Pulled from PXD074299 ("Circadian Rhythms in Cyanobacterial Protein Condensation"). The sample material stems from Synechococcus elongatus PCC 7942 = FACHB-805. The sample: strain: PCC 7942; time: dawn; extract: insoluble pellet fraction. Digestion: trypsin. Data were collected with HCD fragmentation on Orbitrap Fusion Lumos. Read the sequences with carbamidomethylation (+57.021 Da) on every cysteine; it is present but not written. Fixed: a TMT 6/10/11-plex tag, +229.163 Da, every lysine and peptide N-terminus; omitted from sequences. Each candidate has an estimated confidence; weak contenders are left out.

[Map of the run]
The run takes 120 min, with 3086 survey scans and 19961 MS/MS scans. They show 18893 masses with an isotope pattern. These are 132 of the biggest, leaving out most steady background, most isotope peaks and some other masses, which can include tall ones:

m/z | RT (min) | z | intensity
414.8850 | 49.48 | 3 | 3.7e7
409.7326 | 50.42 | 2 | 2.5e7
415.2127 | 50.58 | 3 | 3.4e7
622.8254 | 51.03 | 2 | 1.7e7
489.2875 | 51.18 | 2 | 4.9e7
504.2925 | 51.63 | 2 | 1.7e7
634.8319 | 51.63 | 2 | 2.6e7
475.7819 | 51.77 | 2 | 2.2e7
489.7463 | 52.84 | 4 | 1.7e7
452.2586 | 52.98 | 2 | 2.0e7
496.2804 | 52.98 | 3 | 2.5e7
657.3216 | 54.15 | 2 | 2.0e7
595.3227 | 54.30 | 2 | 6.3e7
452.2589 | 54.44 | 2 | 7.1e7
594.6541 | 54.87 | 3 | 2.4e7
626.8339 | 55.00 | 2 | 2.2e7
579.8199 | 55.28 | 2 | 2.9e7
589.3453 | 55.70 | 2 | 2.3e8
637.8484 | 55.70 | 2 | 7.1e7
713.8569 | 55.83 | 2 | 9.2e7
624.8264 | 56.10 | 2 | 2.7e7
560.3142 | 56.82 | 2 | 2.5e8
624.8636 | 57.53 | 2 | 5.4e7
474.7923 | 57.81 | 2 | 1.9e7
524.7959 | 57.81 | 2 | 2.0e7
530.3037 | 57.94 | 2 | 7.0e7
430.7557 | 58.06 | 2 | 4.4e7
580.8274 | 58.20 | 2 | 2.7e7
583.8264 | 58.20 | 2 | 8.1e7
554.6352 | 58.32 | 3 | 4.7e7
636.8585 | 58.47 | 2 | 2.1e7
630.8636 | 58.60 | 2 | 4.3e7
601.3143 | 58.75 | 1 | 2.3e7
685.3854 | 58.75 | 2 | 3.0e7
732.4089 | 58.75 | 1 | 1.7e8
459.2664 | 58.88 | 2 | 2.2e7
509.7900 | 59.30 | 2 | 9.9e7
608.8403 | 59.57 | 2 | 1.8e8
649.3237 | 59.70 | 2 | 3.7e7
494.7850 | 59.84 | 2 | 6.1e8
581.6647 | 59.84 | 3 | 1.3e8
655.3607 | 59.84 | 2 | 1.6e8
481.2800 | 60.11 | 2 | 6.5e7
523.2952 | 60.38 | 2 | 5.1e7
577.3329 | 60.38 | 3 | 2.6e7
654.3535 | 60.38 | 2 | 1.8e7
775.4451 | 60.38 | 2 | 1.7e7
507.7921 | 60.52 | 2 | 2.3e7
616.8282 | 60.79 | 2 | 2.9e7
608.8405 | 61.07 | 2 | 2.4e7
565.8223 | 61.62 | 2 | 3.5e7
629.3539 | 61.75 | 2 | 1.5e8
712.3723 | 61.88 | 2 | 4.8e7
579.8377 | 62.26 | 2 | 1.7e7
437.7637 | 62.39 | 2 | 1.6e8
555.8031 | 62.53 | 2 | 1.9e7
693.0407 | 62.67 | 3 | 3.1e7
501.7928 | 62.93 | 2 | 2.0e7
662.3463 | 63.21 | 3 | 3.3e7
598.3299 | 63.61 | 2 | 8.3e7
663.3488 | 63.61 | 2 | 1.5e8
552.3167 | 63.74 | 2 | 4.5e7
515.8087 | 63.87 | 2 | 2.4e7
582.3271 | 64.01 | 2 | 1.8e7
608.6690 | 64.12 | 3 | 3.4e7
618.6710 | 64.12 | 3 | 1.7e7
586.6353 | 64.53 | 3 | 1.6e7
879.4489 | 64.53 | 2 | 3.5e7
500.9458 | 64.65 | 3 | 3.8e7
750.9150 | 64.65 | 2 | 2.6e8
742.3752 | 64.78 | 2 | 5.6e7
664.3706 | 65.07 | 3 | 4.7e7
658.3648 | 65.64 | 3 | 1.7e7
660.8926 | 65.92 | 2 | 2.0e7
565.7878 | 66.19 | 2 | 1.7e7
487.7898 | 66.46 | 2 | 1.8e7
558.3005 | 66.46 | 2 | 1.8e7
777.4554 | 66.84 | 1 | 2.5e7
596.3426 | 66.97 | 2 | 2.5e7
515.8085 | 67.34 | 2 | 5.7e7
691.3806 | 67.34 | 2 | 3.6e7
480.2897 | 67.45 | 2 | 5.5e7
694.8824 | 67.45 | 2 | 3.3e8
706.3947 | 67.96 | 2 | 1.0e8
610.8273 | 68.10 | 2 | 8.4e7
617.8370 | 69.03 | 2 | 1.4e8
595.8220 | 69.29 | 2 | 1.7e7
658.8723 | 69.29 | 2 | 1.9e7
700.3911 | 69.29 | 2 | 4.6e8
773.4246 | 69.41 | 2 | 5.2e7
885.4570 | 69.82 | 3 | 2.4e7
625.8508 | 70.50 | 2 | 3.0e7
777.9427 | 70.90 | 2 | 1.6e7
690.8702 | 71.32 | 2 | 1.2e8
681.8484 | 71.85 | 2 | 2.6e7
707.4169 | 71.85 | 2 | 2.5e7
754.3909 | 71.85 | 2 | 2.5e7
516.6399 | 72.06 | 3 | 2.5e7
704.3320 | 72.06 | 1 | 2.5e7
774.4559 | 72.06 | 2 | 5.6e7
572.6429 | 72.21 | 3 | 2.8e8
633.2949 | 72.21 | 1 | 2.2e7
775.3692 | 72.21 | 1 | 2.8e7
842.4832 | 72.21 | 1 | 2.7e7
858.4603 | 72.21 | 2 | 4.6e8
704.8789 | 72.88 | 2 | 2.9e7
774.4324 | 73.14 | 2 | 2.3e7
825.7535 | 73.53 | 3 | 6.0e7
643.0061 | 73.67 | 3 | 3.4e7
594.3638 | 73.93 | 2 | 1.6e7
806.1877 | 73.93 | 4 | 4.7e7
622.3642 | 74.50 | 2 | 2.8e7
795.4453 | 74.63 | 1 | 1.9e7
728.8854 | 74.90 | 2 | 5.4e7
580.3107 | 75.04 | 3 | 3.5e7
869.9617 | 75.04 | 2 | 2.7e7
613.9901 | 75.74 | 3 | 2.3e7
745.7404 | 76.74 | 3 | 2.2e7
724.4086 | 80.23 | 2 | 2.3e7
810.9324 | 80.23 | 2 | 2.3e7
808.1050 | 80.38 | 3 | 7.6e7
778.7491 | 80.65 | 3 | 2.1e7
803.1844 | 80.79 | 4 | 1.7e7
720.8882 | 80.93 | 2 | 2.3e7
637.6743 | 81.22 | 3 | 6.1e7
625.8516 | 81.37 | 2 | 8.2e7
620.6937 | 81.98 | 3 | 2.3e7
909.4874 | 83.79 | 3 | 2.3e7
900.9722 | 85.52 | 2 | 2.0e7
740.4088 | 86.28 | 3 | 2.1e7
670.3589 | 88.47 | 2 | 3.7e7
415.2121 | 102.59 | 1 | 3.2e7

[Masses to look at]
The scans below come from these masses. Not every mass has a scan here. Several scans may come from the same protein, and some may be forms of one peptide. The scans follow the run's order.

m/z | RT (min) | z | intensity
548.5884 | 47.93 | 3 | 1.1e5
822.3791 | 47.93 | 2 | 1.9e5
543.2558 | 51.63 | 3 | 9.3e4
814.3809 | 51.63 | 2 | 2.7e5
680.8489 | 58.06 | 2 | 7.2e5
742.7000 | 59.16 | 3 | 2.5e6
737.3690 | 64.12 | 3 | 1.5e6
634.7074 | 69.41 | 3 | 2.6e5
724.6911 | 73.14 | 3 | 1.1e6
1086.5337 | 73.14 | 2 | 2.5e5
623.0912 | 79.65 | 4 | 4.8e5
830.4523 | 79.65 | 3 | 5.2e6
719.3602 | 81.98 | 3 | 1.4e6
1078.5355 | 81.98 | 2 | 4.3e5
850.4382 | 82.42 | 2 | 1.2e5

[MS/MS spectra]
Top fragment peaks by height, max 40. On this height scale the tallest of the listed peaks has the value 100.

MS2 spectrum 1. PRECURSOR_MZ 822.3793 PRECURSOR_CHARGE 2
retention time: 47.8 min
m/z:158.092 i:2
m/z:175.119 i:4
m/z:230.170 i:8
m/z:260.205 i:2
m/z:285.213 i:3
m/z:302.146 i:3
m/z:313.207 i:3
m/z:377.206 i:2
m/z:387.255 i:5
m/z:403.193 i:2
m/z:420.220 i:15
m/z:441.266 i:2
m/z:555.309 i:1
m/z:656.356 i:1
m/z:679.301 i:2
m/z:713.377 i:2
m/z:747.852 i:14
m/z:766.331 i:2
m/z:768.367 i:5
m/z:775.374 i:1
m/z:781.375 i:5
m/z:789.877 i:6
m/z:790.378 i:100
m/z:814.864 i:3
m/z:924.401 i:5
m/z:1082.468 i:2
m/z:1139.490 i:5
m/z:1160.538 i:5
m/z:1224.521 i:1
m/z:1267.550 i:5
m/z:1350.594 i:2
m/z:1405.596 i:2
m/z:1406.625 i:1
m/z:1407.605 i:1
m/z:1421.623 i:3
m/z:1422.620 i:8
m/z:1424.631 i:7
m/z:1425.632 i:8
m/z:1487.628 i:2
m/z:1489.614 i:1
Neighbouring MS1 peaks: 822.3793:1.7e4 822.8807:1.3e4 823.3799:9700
Interpreted peaks: 158.092 -> y1-NH3, 175.119 -> y1, 230.170 -> whole tag, 302.146 -> y3-NH3, 377.206 -> b1, 403.193 -> y4-NH3, 420.220 -> y4, 441.266 -> b2-CH4SO, 555.309 -> b4-CH4SO, 656.356 -> b5-CH4SO, 679.301 -> y7, 713.377 -> b6-CH4SO, 766.331 -> y8, 790.378 -> prec-CH4SO++, 924.401 -> y10, 1082.468 -> y12, 1139.490 -> y13, 1160.538 -> b11-CH4SO, 1267.550 -> y14
What it could be:
  M[Oxidation]QGGTGTSSGDTSGR (99%)

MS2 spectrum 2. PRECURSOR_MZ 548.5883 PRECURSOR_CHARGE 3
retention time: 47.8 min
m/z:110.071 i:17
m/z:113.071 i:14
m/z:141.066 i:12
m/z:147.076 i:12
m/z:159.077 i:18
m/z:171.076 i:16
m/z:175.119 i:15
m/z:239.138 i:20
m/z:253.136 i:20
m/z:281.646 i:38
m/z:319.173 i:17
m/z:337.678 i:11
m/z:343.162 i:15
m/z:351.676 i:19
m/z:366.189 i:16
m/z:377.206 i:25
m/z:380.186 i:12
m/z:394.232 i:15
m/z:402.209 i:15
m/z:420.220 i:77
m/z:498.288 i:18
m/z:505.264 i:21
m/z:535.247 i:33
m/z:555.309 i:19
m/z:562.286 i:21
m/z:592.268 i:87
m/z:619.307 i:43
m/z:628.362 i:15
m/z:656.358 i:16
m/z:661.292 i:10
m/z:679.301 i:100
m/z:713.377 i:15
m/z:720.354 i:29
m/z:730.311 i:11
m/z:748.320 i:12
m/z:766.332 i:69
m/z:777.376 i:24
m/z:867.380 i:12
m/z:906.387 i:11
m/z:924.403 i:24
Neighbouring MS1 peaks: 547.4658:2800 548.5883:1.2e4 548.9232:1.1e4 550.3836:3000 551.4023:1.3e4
The same neutral mass as scan 1, in a different charge state and at about the same time. Recurring here: scan 1's b1, y1, y4, y7, y8 and y10.
Interpreted peaks: 141.066 -> GT-H2O internal, 159.077 -> GT internal, 175.119 -> y1, 319.173 -> y3, 377.206 -> b1, 402.209 -> y4-H2O, 420.220 -> y4, 498.288 -> b3-CH4SO, 505.264 -> b2, 535.247 -> y5, 555.309 -> b4-CH4SO, 562.286 -> b3, 592.268 -> y6, 619.307 -> b4, 656.358 -> b5-CH4SO, 661.292 -> y7-H2O, 679.301 -> y7, 713.377 -> b6-CH4SO, 720.354 -> b5, 748.320 -> y8-H2O, 766.332 -> y8, 777.376 -> b6, 867.380 -> y9, 906.387 -> y10-H2O, 924.403 -> y10
What it could be:
  M[Oxidation]QGGTGTSSGDTSGR (99%)

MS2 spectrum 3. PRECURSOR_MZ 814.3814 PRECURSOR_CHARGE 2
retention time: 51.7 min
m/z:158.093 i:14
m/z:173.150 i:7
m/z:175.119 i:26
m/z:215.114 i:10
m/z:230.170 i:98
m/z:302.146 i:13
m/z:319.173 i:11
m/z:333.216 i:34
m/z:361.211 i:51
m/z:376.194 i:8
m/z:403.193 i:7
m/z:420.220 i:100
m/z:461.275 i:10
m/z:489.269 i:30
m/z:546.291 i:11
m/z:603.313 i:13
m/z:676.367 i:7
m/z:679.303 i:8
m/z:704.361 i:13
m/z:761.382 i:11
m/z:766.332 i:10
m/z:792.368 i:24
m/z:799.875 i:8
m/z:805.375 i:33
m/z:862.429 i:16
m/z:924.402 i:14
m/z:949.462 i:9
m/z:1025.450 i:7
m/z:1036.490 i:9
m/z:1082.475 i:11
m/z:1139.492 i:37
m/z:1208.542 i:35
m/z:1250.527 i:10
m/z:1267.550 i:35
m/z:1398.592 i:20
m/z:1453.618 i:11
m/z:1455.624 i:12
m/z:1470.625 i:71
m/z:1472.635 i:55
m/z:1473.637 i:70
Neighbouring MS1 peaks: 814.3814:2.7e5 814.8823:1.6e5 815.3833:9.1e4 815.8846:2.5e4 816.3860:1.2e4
Compared with scan 2, this peptide measures about 15.99 Da lighter. Shared peaks include scan 2's y1, y3, y4, y7, y8 and y10. Shifted by that mass: that scan's b1 to 361.211, b2 to 489.269, b3 to 546.291, b4 to 603.313, b5 to 704.361.
Interpreted peaks: 158.093 -> y1-NH3, 175.119 -> y1, 215.114 -> y2-NH3, 230.170 -> whole tag, 302.146 -> y3-NH3, 319.173 -> y3, 333.216 -> a1, 361.211 -> b1, 403.193 -> y4-NH3, 420.220 -> y4, 461.275 -> a2, 489.269 -> b2, 546.291 -> b3, 603.313 -> b4, 676.367 -> a5, 679.303 -> y7, 704.361 -> b5, 761.382 -> b6, 766.332 -> y8, 805.375 -> prec-H2O++, 862.429 -> b7, 924.402 -> y10, 949.462 -> b8, 1025.450 -> y11, 1036.490 -> b9, 1082.475 -> y12, 1139.492 -> y13, 1208.542 -> b11, 1250.527 -> y14-NH3, 1267.550 -> y14
What it could be:
  MQGGTGTSSGDTSGR (99%)

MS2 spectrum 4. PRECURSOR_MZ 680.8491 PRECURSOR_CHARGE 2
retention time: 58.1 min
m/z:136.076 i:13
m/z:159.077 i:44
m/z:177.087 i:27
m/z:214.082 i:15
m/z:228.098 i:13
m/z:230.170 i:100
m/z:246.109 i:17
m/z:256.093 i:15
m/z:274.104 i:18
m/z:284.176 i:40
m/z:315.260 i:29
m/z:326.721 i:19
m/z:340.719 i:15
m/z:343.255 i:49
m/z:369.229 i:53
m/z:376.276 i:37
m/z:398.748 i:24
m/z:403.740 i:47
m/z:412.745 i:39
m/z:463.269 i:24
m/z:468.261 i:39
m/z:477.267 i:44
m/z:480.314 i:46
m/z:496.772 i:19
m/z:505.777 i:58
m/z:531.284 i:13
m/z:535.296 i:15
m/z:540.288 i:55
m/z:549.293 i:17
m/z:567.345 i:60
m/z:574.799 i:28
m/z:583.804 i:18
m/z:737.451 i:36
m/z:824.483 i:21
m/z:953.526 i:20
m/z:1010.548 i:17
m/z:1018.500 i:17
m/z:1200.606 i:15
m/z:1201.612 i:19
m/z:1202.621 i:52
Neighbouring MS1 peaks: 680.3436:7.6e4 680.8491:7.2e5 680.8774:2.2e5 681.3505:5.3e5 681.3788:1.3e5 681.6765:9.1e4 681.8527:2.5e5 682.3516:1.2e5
Interpreted peaks: 159.077 -> y2-H2O, 177.087 -> y2, 230.170 -> whole tag, 246.109 -> y3-H2O, 256.093 -> GSE-H2O internal, 274.104 -> GSE internal, 315.260 -> a1, 343.255 -> b1, 403.740 -> b6-H2O++, 412.745 -> b6++, 468.261 -> b7-H2O++, 477.267 -> b7++, 480.314 -> b2, 496.772 -> b8-H2O++, 505.777 -> b8++, 540.288 -> b9-H2O++, 549.293 -> b9++, 567.345 -> b3, 583.804 -> b10-H2O++, 737.451 -> b5, 824.483 -> b6, 953.526 -> b7, 1010.548 -> b8
What it could be:
  LHSLGSEGSSAS (99%)

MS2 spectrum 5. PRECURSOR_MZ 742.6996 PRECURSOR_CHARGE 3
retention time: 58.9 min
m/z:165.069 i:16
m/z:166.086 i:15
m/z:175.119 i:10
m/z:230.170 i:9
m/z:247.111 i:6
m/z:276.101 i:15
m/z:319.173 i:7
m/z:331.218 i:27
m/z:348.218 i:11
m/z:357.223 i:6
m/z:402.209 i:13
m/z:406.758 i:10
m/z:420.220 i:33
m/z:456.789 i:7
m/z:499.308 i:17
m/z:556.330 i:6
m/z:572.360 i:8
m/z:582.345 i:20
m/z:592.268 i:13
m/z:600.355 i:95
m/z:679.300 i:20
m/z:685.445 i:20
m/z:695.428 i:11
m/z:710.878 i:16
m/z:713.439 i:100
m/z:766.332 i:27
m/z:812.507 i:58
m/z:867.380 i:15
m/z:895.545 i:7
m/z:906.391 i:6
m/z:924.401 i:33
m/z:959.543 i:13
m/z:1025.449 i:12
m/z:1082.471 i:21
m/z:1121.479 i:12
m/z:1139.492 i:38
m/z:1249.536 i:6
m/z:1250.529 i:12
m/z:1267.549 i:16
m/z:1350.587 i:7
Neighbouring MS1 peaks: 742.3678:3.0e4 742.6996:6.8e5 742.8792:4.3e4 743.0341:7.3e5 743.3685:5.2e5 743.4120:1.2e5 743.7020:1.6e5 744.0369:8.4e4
Compared with scan 1, the neutral mass is about 582.33 Da heavier. Recurring here: scan 1's y1, y4, y7, y8, y10, y12, y13 and y14. Moved by the same mass: that scan's b1 to 959.543 (b7 here).
Interpreted peaks: 175.119 -> y1, 230.170 -> whole tag, 247.111 -> VM[Oxidation] internal, 276.101 -> M[Oxidation]Q internal, 319.173 -> y3, 331.218 -> b1, 402.209 -> y4-H2O, 420.220 -> y4, 499.308 -> b3, 572.360 -> a4, 582.345 -> b4-H2O, 592.268 -> y6, 600.355 -> b4, 679.300 -> y7, 685.445 -> a5, 695.428 -> b5-H2O, 713.439 -> b5, 766.332 -> y8, 812.507 -> b6, 867.380 -> y9, 895.545 -> b7-CH4SO, 906.391 -> y10-H2O, 924.401 -> y10, 959.543 -> b7, 1025.449 -> y11, 1082.471 -> y12, 1121.479 -> y13-H2O, 1139.492 -> y13, 1249.536 -> y14-H2O, 1250.529 -> y14-NH3, 1267.549 -> y14, 1350.587 -> y15-CH4SO
What it could be:
  TPATIVM[Oxidation]QGGTGTSSGDTSGR (99%)

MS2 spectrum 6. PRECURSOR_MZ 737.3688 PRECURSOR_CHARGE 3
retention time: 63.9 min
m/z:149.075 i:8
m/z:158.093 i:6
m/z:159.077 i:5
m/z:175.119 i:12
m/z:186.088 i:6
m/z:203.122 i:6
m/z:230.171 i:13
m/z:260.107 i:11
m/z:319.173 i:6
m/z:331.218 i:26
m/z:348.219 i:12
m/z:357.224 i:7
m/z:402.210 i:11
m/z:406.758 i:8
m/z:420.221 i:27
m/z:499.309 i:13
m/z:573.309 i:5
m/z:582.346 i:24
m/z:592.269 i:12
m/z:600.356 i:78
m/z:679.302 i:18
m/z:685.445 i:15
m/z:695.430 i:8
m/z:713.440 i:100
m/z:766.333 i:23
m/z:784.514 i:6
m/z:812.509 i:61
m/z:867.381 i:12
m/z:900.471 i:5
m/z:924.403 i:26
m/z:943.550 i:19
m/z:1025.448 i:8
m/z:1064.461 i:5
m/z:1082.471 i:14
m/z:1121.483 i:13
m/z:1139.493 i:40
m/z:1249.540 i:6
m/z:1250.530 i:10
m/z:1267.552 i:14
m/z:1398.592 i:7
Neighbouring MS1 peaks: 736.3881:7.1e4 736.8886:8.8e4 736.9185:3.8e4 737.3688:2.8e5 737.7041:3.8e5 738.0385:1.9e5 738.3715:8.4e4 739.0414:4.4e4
Against scan 5, this peptide measures about 15.99 Da lighter. The peaks in common include that scan's y7, y8, y9, y10, y11, y12, y13 and y14. Shifted by that mass: scan 5's b7 to 943.550.
Interpreted peaks: 158.093 -> y1-NH3, 159.077 -> GT internal, 175.119 -> y1, 186.088 -> QG internal, 230.171 -> whole tag, 260.107 -> MQ internal, 319.173 -> y3, 331.218 -> b1, 402.210 -> y4-H2O, 420.221 -> y4, 499.309 -> b3, 582.346 -> b4-H2O, 592.269 -> y6, 600.356 -> b4, 679.302 -> y7, 685.445 -> a5, 695.430 -> b5-H2O, 713.440 -> b5, 766.333 -> y8, 784.514 -> a6, 812.509 -> b6, 867.381 -> y9, 924.403 -> y10, 943.550 -> b7, 1025.448 -> y11, 1064.461 -> y12-H2O, 1082.471 -> y12, 1121.483 -> y13-H2O, 1139.493 -> y13, 1249.540 -> y14-H2O, 1250.530 -> y14-NH3, 1267.552 -> y14, 1398.592 -> y15
What it could be:
  TPATIVMQGGTGTSSGDTSGR (99%)

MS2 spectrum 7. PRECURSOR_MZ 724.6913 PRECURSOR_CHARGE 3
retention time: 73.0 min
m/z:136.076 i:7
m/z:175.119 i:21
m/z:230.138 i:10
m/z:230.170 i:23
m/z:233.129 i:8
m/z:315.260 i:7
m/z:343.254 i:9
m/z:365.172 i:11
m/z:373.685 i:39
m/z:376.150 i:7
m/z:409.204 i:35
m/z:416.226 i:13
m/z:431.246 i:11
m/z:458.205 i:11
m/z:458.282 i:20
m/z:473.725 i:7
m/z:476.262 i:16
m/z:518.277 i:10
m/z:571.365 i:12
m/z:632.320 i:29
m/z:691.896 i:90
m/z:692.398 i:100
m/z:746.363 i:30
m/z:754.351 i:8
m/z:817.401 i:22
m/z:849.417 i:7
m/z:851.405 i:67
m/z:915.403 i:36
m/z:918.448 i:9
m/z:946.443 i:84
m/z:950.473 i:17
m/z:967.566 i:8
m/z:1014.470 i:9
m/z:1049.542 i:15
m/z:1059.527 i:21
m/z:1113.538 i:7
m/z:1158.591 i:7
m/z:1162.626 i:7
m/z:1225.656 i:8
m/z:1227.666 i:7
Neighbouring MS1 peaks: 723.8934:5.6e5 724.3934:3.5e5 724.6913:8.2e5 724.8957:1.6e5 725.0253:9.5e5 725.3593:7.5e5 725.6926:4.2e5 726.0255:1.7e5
Interpreted peaks: 136.076 -> imm. Y, 175.119 -> y1, 230.170 -> whole tag, 376.150 -> PYD internal, 431.246 -> b2, 458.205 -> y7++, 476.262 -> y4-CH4SO, 518.277 -> b3, 632.320 -> b4, 746.363 -> b5, 754.351 -> y6-CH4SO, 817.401 -> b6, 851.405 -> y7-CH4SO, 915.403 -> y7, 918.448 -> a7, 946.443 -> b7, 950.473 -> y8-CH4SO, 1014.470 -> y8, 1049.542 -> y9-CH4SO, 1059.527 -> b8, 1113.538 -> y9, 1158.591 -> b9, 1162.626 -> y10-CH4SO
What it could be:
  SNSNNAEIVVPYDM[Oxidation]FAR (99%)

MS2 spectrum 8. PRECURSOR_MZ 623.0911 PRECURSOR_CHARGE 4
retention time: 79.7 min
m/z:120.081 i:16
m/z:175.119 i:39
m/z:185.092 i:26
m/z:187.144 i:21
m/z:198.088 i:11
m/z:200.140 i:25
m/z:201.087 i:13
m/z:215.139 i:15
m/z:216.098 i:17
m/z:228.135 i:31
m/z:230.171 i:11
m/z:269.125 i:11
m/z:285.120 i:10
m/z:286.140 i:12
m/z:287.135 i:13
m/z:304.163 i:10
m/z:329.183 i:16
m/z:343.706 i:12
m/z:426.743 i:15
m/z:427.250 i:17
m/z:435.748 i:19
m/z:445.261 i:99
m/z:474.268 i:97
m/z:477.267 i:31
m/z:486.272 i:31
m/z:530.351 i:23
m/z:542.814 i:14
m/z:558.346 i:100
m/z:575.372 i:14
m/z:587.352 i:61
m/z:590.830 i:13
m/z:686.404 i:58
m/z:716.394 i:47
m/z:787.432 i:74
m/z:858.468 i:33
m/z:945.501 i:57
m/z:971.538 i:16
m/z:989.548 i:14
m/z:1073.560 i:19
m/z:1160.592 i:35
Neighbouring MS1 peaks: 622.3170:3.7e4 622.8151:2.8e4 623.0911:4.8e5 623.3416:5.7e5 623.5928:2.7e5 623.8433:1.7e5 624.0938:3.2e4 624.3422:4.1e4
Interpreted peaks: 175.119 -> y1, 187.144 -> TI-CO internal, 198.088 -> SQ-H2O internal, 200.140 -> IN-CO internal, 201.087 -> AE internal, 215.139 -> TI internal, 216.098 -> SQ internal, 228.135 -> IN internal, 230.171 -> whole tag, 287.135 -> y2-NH3, 304.163 -> y2, 329.183 -> SLQ internal, 427.250 -> b3-H2O, 445.261 -> b3, 474.268 -> y4, 530.351 -> a4, 558.346 -> b4, 587.352 -> y5, 686.404 -> b5, 716.394 -> y6, 858.468 -> y8, 945.501 -> y9, 971.538 -> b8-H2O, 989.548 -> b8, 1073.560 -> y10, 1160.592 -> y11
What it could be:
  AGSLQTTTINLSQSAAEIGIER (99%)

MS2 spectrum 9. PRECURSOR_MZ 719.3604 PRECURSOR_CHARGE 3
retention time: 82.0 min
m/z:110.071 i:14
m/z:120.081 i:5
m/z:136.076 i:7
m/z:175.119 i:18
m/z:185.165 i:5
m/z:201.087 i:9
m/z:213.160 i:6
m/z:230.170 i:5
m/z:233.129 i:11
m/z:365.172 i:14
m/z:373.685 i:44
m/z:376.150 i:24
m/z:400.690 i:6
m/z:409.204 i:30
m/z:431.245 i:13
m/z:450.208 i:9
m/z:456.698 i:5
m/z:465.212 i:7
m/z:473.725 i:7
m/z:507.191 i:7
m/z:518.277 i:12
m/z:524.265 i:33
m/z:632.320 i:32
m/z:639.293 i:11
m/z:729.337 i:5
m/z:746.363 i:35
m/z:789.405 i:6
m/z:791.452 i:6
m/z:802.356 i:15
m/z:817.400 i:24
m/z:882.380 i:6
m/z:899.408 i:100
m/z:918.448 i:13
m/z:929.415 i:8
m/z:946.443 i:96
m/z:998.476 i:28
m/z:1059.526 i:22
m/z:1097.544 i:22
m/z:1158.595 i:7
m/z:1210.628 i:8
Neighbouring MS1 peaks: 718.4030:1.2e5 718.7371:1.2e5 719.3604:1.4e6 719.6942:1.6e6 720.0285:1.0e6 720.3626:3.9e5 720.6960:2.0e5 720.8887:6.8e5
Compared with scan 7, this peptide measures about 15.99 Da lighter. Shared peaks include scan 7's b3, b4, b5, b6, b7, b8, b9 and y1. Shifted by that mass, divided by the ion's charge: that scan's y7 to 899.408, y7++ to 450.208, y8 to 998.476, y9 to 1097.544.
Interpreted peaks: 120.081 -> imm. F, 136.076 -> imm. Y, 175.119 -> y1, 185.165 -> IV-CO internal, 201.087 -> AE internal, 213.160 -> IV internal, 230.170 -> whole tag, 376.150 -> PYD internal, 431.245 -> b2, 450.208 -> y7++, 507.191 -> PYDM internal, 518.277 -> b3, 524.265 -> y4, 632.320 -> b4, 639.293 -> y5, 729.337 -> b5-NH3, 746.363 -> b5, 789.405 -> a6, 802.356 -> y6, 817.400 -> b6, 882.380 -> y7-NH3, 899.408 -> y7, 918.448 -> a7, 929.415 -> b7-NH3, 946.443 -> b7, 998.476 -> y8, 1059.526 -> b8, 1097.544 -> y9, 1158.595 -> b9, 1210.628 -> y10
What it could be:
  SNSNNAEIVVPYDMFAR (99%)

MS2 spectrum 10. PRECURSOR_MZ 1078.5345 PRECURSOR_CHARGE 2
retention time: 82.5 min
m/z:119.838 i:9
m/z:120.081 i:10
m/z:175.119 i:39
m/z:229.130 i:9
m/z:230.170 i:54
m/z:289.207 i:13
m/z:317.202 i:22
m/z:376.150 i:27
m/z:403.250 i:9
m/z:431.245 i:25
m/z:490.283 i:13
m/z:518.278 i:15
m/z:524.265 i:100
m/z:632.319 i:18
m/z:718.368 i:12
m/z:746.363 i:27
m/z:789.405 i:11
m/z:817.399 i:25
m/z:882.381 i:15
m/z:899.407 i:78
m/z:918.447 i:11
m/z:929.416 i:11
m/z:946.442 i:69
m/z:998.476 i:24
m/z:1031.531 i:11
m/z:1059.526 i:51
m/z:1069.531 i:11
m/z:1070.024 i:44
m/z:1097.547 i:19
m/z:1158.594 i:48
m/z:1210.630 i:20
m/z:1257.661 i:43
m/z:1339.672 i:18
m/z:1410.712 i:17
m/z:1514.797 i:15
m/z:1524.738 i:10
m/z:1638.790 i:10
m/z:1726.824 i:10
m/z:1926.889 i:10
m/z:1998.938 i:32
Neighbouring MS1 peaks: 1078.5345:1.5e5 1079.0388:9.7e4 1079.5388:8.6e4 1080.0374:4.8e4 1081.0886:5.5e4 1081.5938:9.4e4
Same neutral mass as scan 9, in a different charge state. Shared peaks include scan 9's b8, b9, y1, y4, y7, y8, y9 and y10.
Interpreted peaks: 120.081 -> imm. F, 175.119 -> y1, 229.130 -> y2-NH3, 230.170 -> whole tag, 289.207 -> a1, 317.202 -> b1, 376.150 -> PYD internal, 403.250 -> a2, 431.245 -> b2, 490.283 -> a3, 518.278 -> b3, 524.265 -> y4, 632.319 -> b4, 718.368 -> a5, 746.363 -> b5, 789.405 -> a6, 817.399 -> b6, 882.381 -> y7-NH3, 899.407 -> y7, 918.447 -> a7, 929.416 -> b7-NH3, 946.442 -> b7, 998.476 -> y8, 1031.531 -> a8, 1059.526 -> b8, 1069.531 -> prec-H2O++, 1070.024 -> prec-NH3++, 1097.547 -> y9, 1158.594 -> b9, 1210.630 -> y10, 1257.661 -> b10, 1339.672 -> y11, 1410.712 -> y12, 1524.738 -> y13, 1638.790 -> y14
What it could be:
  SNSNNAEIVVPYDMFAR (99%)

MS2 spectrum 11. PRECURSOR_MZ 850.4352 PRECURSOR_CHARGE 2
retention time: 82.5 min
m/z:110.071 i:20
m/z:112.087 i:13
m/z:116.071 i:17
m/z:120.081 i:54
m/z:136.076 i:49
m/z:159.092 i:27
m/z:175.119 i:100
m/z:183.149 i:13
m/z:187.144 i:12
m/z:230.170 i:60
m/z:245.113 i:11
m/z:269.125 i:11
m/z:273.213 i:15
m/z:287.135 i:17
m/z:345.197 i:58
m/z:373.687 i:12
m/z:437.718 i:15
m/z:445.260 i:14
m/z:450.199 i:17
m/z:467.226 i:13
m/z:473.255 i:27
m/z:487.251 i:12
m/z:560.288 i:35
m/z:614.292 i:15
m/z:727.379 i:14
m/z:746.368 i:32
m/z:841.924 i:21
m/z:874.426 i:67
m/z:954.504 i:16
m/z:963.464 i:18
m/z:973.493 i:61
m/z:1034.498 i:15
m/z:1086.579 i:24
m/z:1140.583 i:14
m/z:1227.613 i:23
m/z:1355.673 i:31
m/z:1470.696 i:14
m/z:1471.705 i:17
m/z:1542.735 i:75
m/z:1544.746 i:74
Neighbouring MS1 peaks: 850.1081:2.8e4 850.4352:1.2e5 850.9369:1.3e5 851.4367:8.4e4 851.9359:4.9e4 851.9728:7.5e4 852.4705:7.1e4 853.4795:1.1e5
Interpreted peaks: 112.087 -> imm. R-NH3, 120.081 -> imm. F, 136.076 -> imm. Y, 159.092 -> imm. W, 175.119 -> y1, 230.170 -> whole tag, 287.135 -> y2-NH3, 345.197 -> b1, 445.260 -> a2, 450.199 -> y3-NH3, 467.226 -> y3, 473.255 -> b2, 560.288 -> b3, 614.292 -> y4, 727.379 -> y5, 746.368 -> b4, 841.924 -> prec-NH3++, 874.426 -> b5, 954.504 -> y7, 973.493 -> b6, 1086.579 -> b7, 1140.583 -> y8, 1227.613 -> y9, 1355.673 -> y10
What it could be:
  DQSWQVIFYER (99%)

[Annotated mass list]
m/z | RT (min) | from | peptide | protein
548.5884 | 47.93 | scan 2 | M[Oxidation]QGGTGTSSGDTSGR | Uncharacterized protein (Q31KA6)
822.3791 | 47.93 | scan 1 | M[Oxidation]QGGTGTSSGDTSGR | Uncharacterized protein (Q31KA6)
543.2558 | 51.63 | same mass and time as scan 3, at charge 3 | MQGGTGTSSGDTSGR | Uncharacterized protein (Q31KA6)
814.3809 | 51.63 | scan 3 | MQGGTGTSSGDTSGR | Uncharacterized protein (Q31KA6)
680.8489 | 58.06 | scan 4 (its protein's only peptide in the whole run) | LHSLGSEGSSAS | Uncharacterized protein (Q31RZ7) (rests on one peptide)
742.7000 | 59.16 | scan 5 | TPATIVM[Oxidation]QGGTGTSSGDTSGR | Uncharacterized protein (Q31KA6)
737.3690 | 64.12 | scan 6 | TPATIVMQGGTGTSSGDTSGR | Uncharacterized protein (Q31KA6)
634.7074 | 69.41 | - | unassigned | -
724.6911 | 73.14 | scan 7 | SNSNNAEIVVPYDM[Oxidation]FAR | Uncharacterized protein (Q31KA6)
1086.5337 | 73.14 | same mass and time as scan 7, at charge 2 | SNSNNAEIVVPYDM[Oxidation]FAR | Uncharacterized protein (Q31KA6)
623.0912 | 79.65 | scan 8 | AGSLQTTTINLSQSAAEIGIER | Uncharacterized protein (Q31KA6)
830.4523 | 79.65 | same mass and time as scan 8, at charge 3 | AGSLQTTTINLSQSAAEIGIER | Uncharacterized protein (Q31KA6)
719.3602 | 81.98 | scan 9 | SNSNNAEIVVPYDMFAR | Uncharacterized protein (Q31KA6)
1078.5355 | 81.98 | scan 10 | SNSNNAEIVVPYDMFAR | Uncharacterized protein (Q31KA6)
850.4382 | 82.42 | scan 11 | DQSWQVIFYER | Uncharacterized protein (Q31RT3)

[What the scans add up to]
- Scans 1, 2, 3, 5, 6, 7, 8, 9 and 10: 4 peptides of Uncharacterized protein (Synpcc7942_2483, Q31KA6). These scans cover residues 55-76, 171-191 and 449-465 of its 494 residues.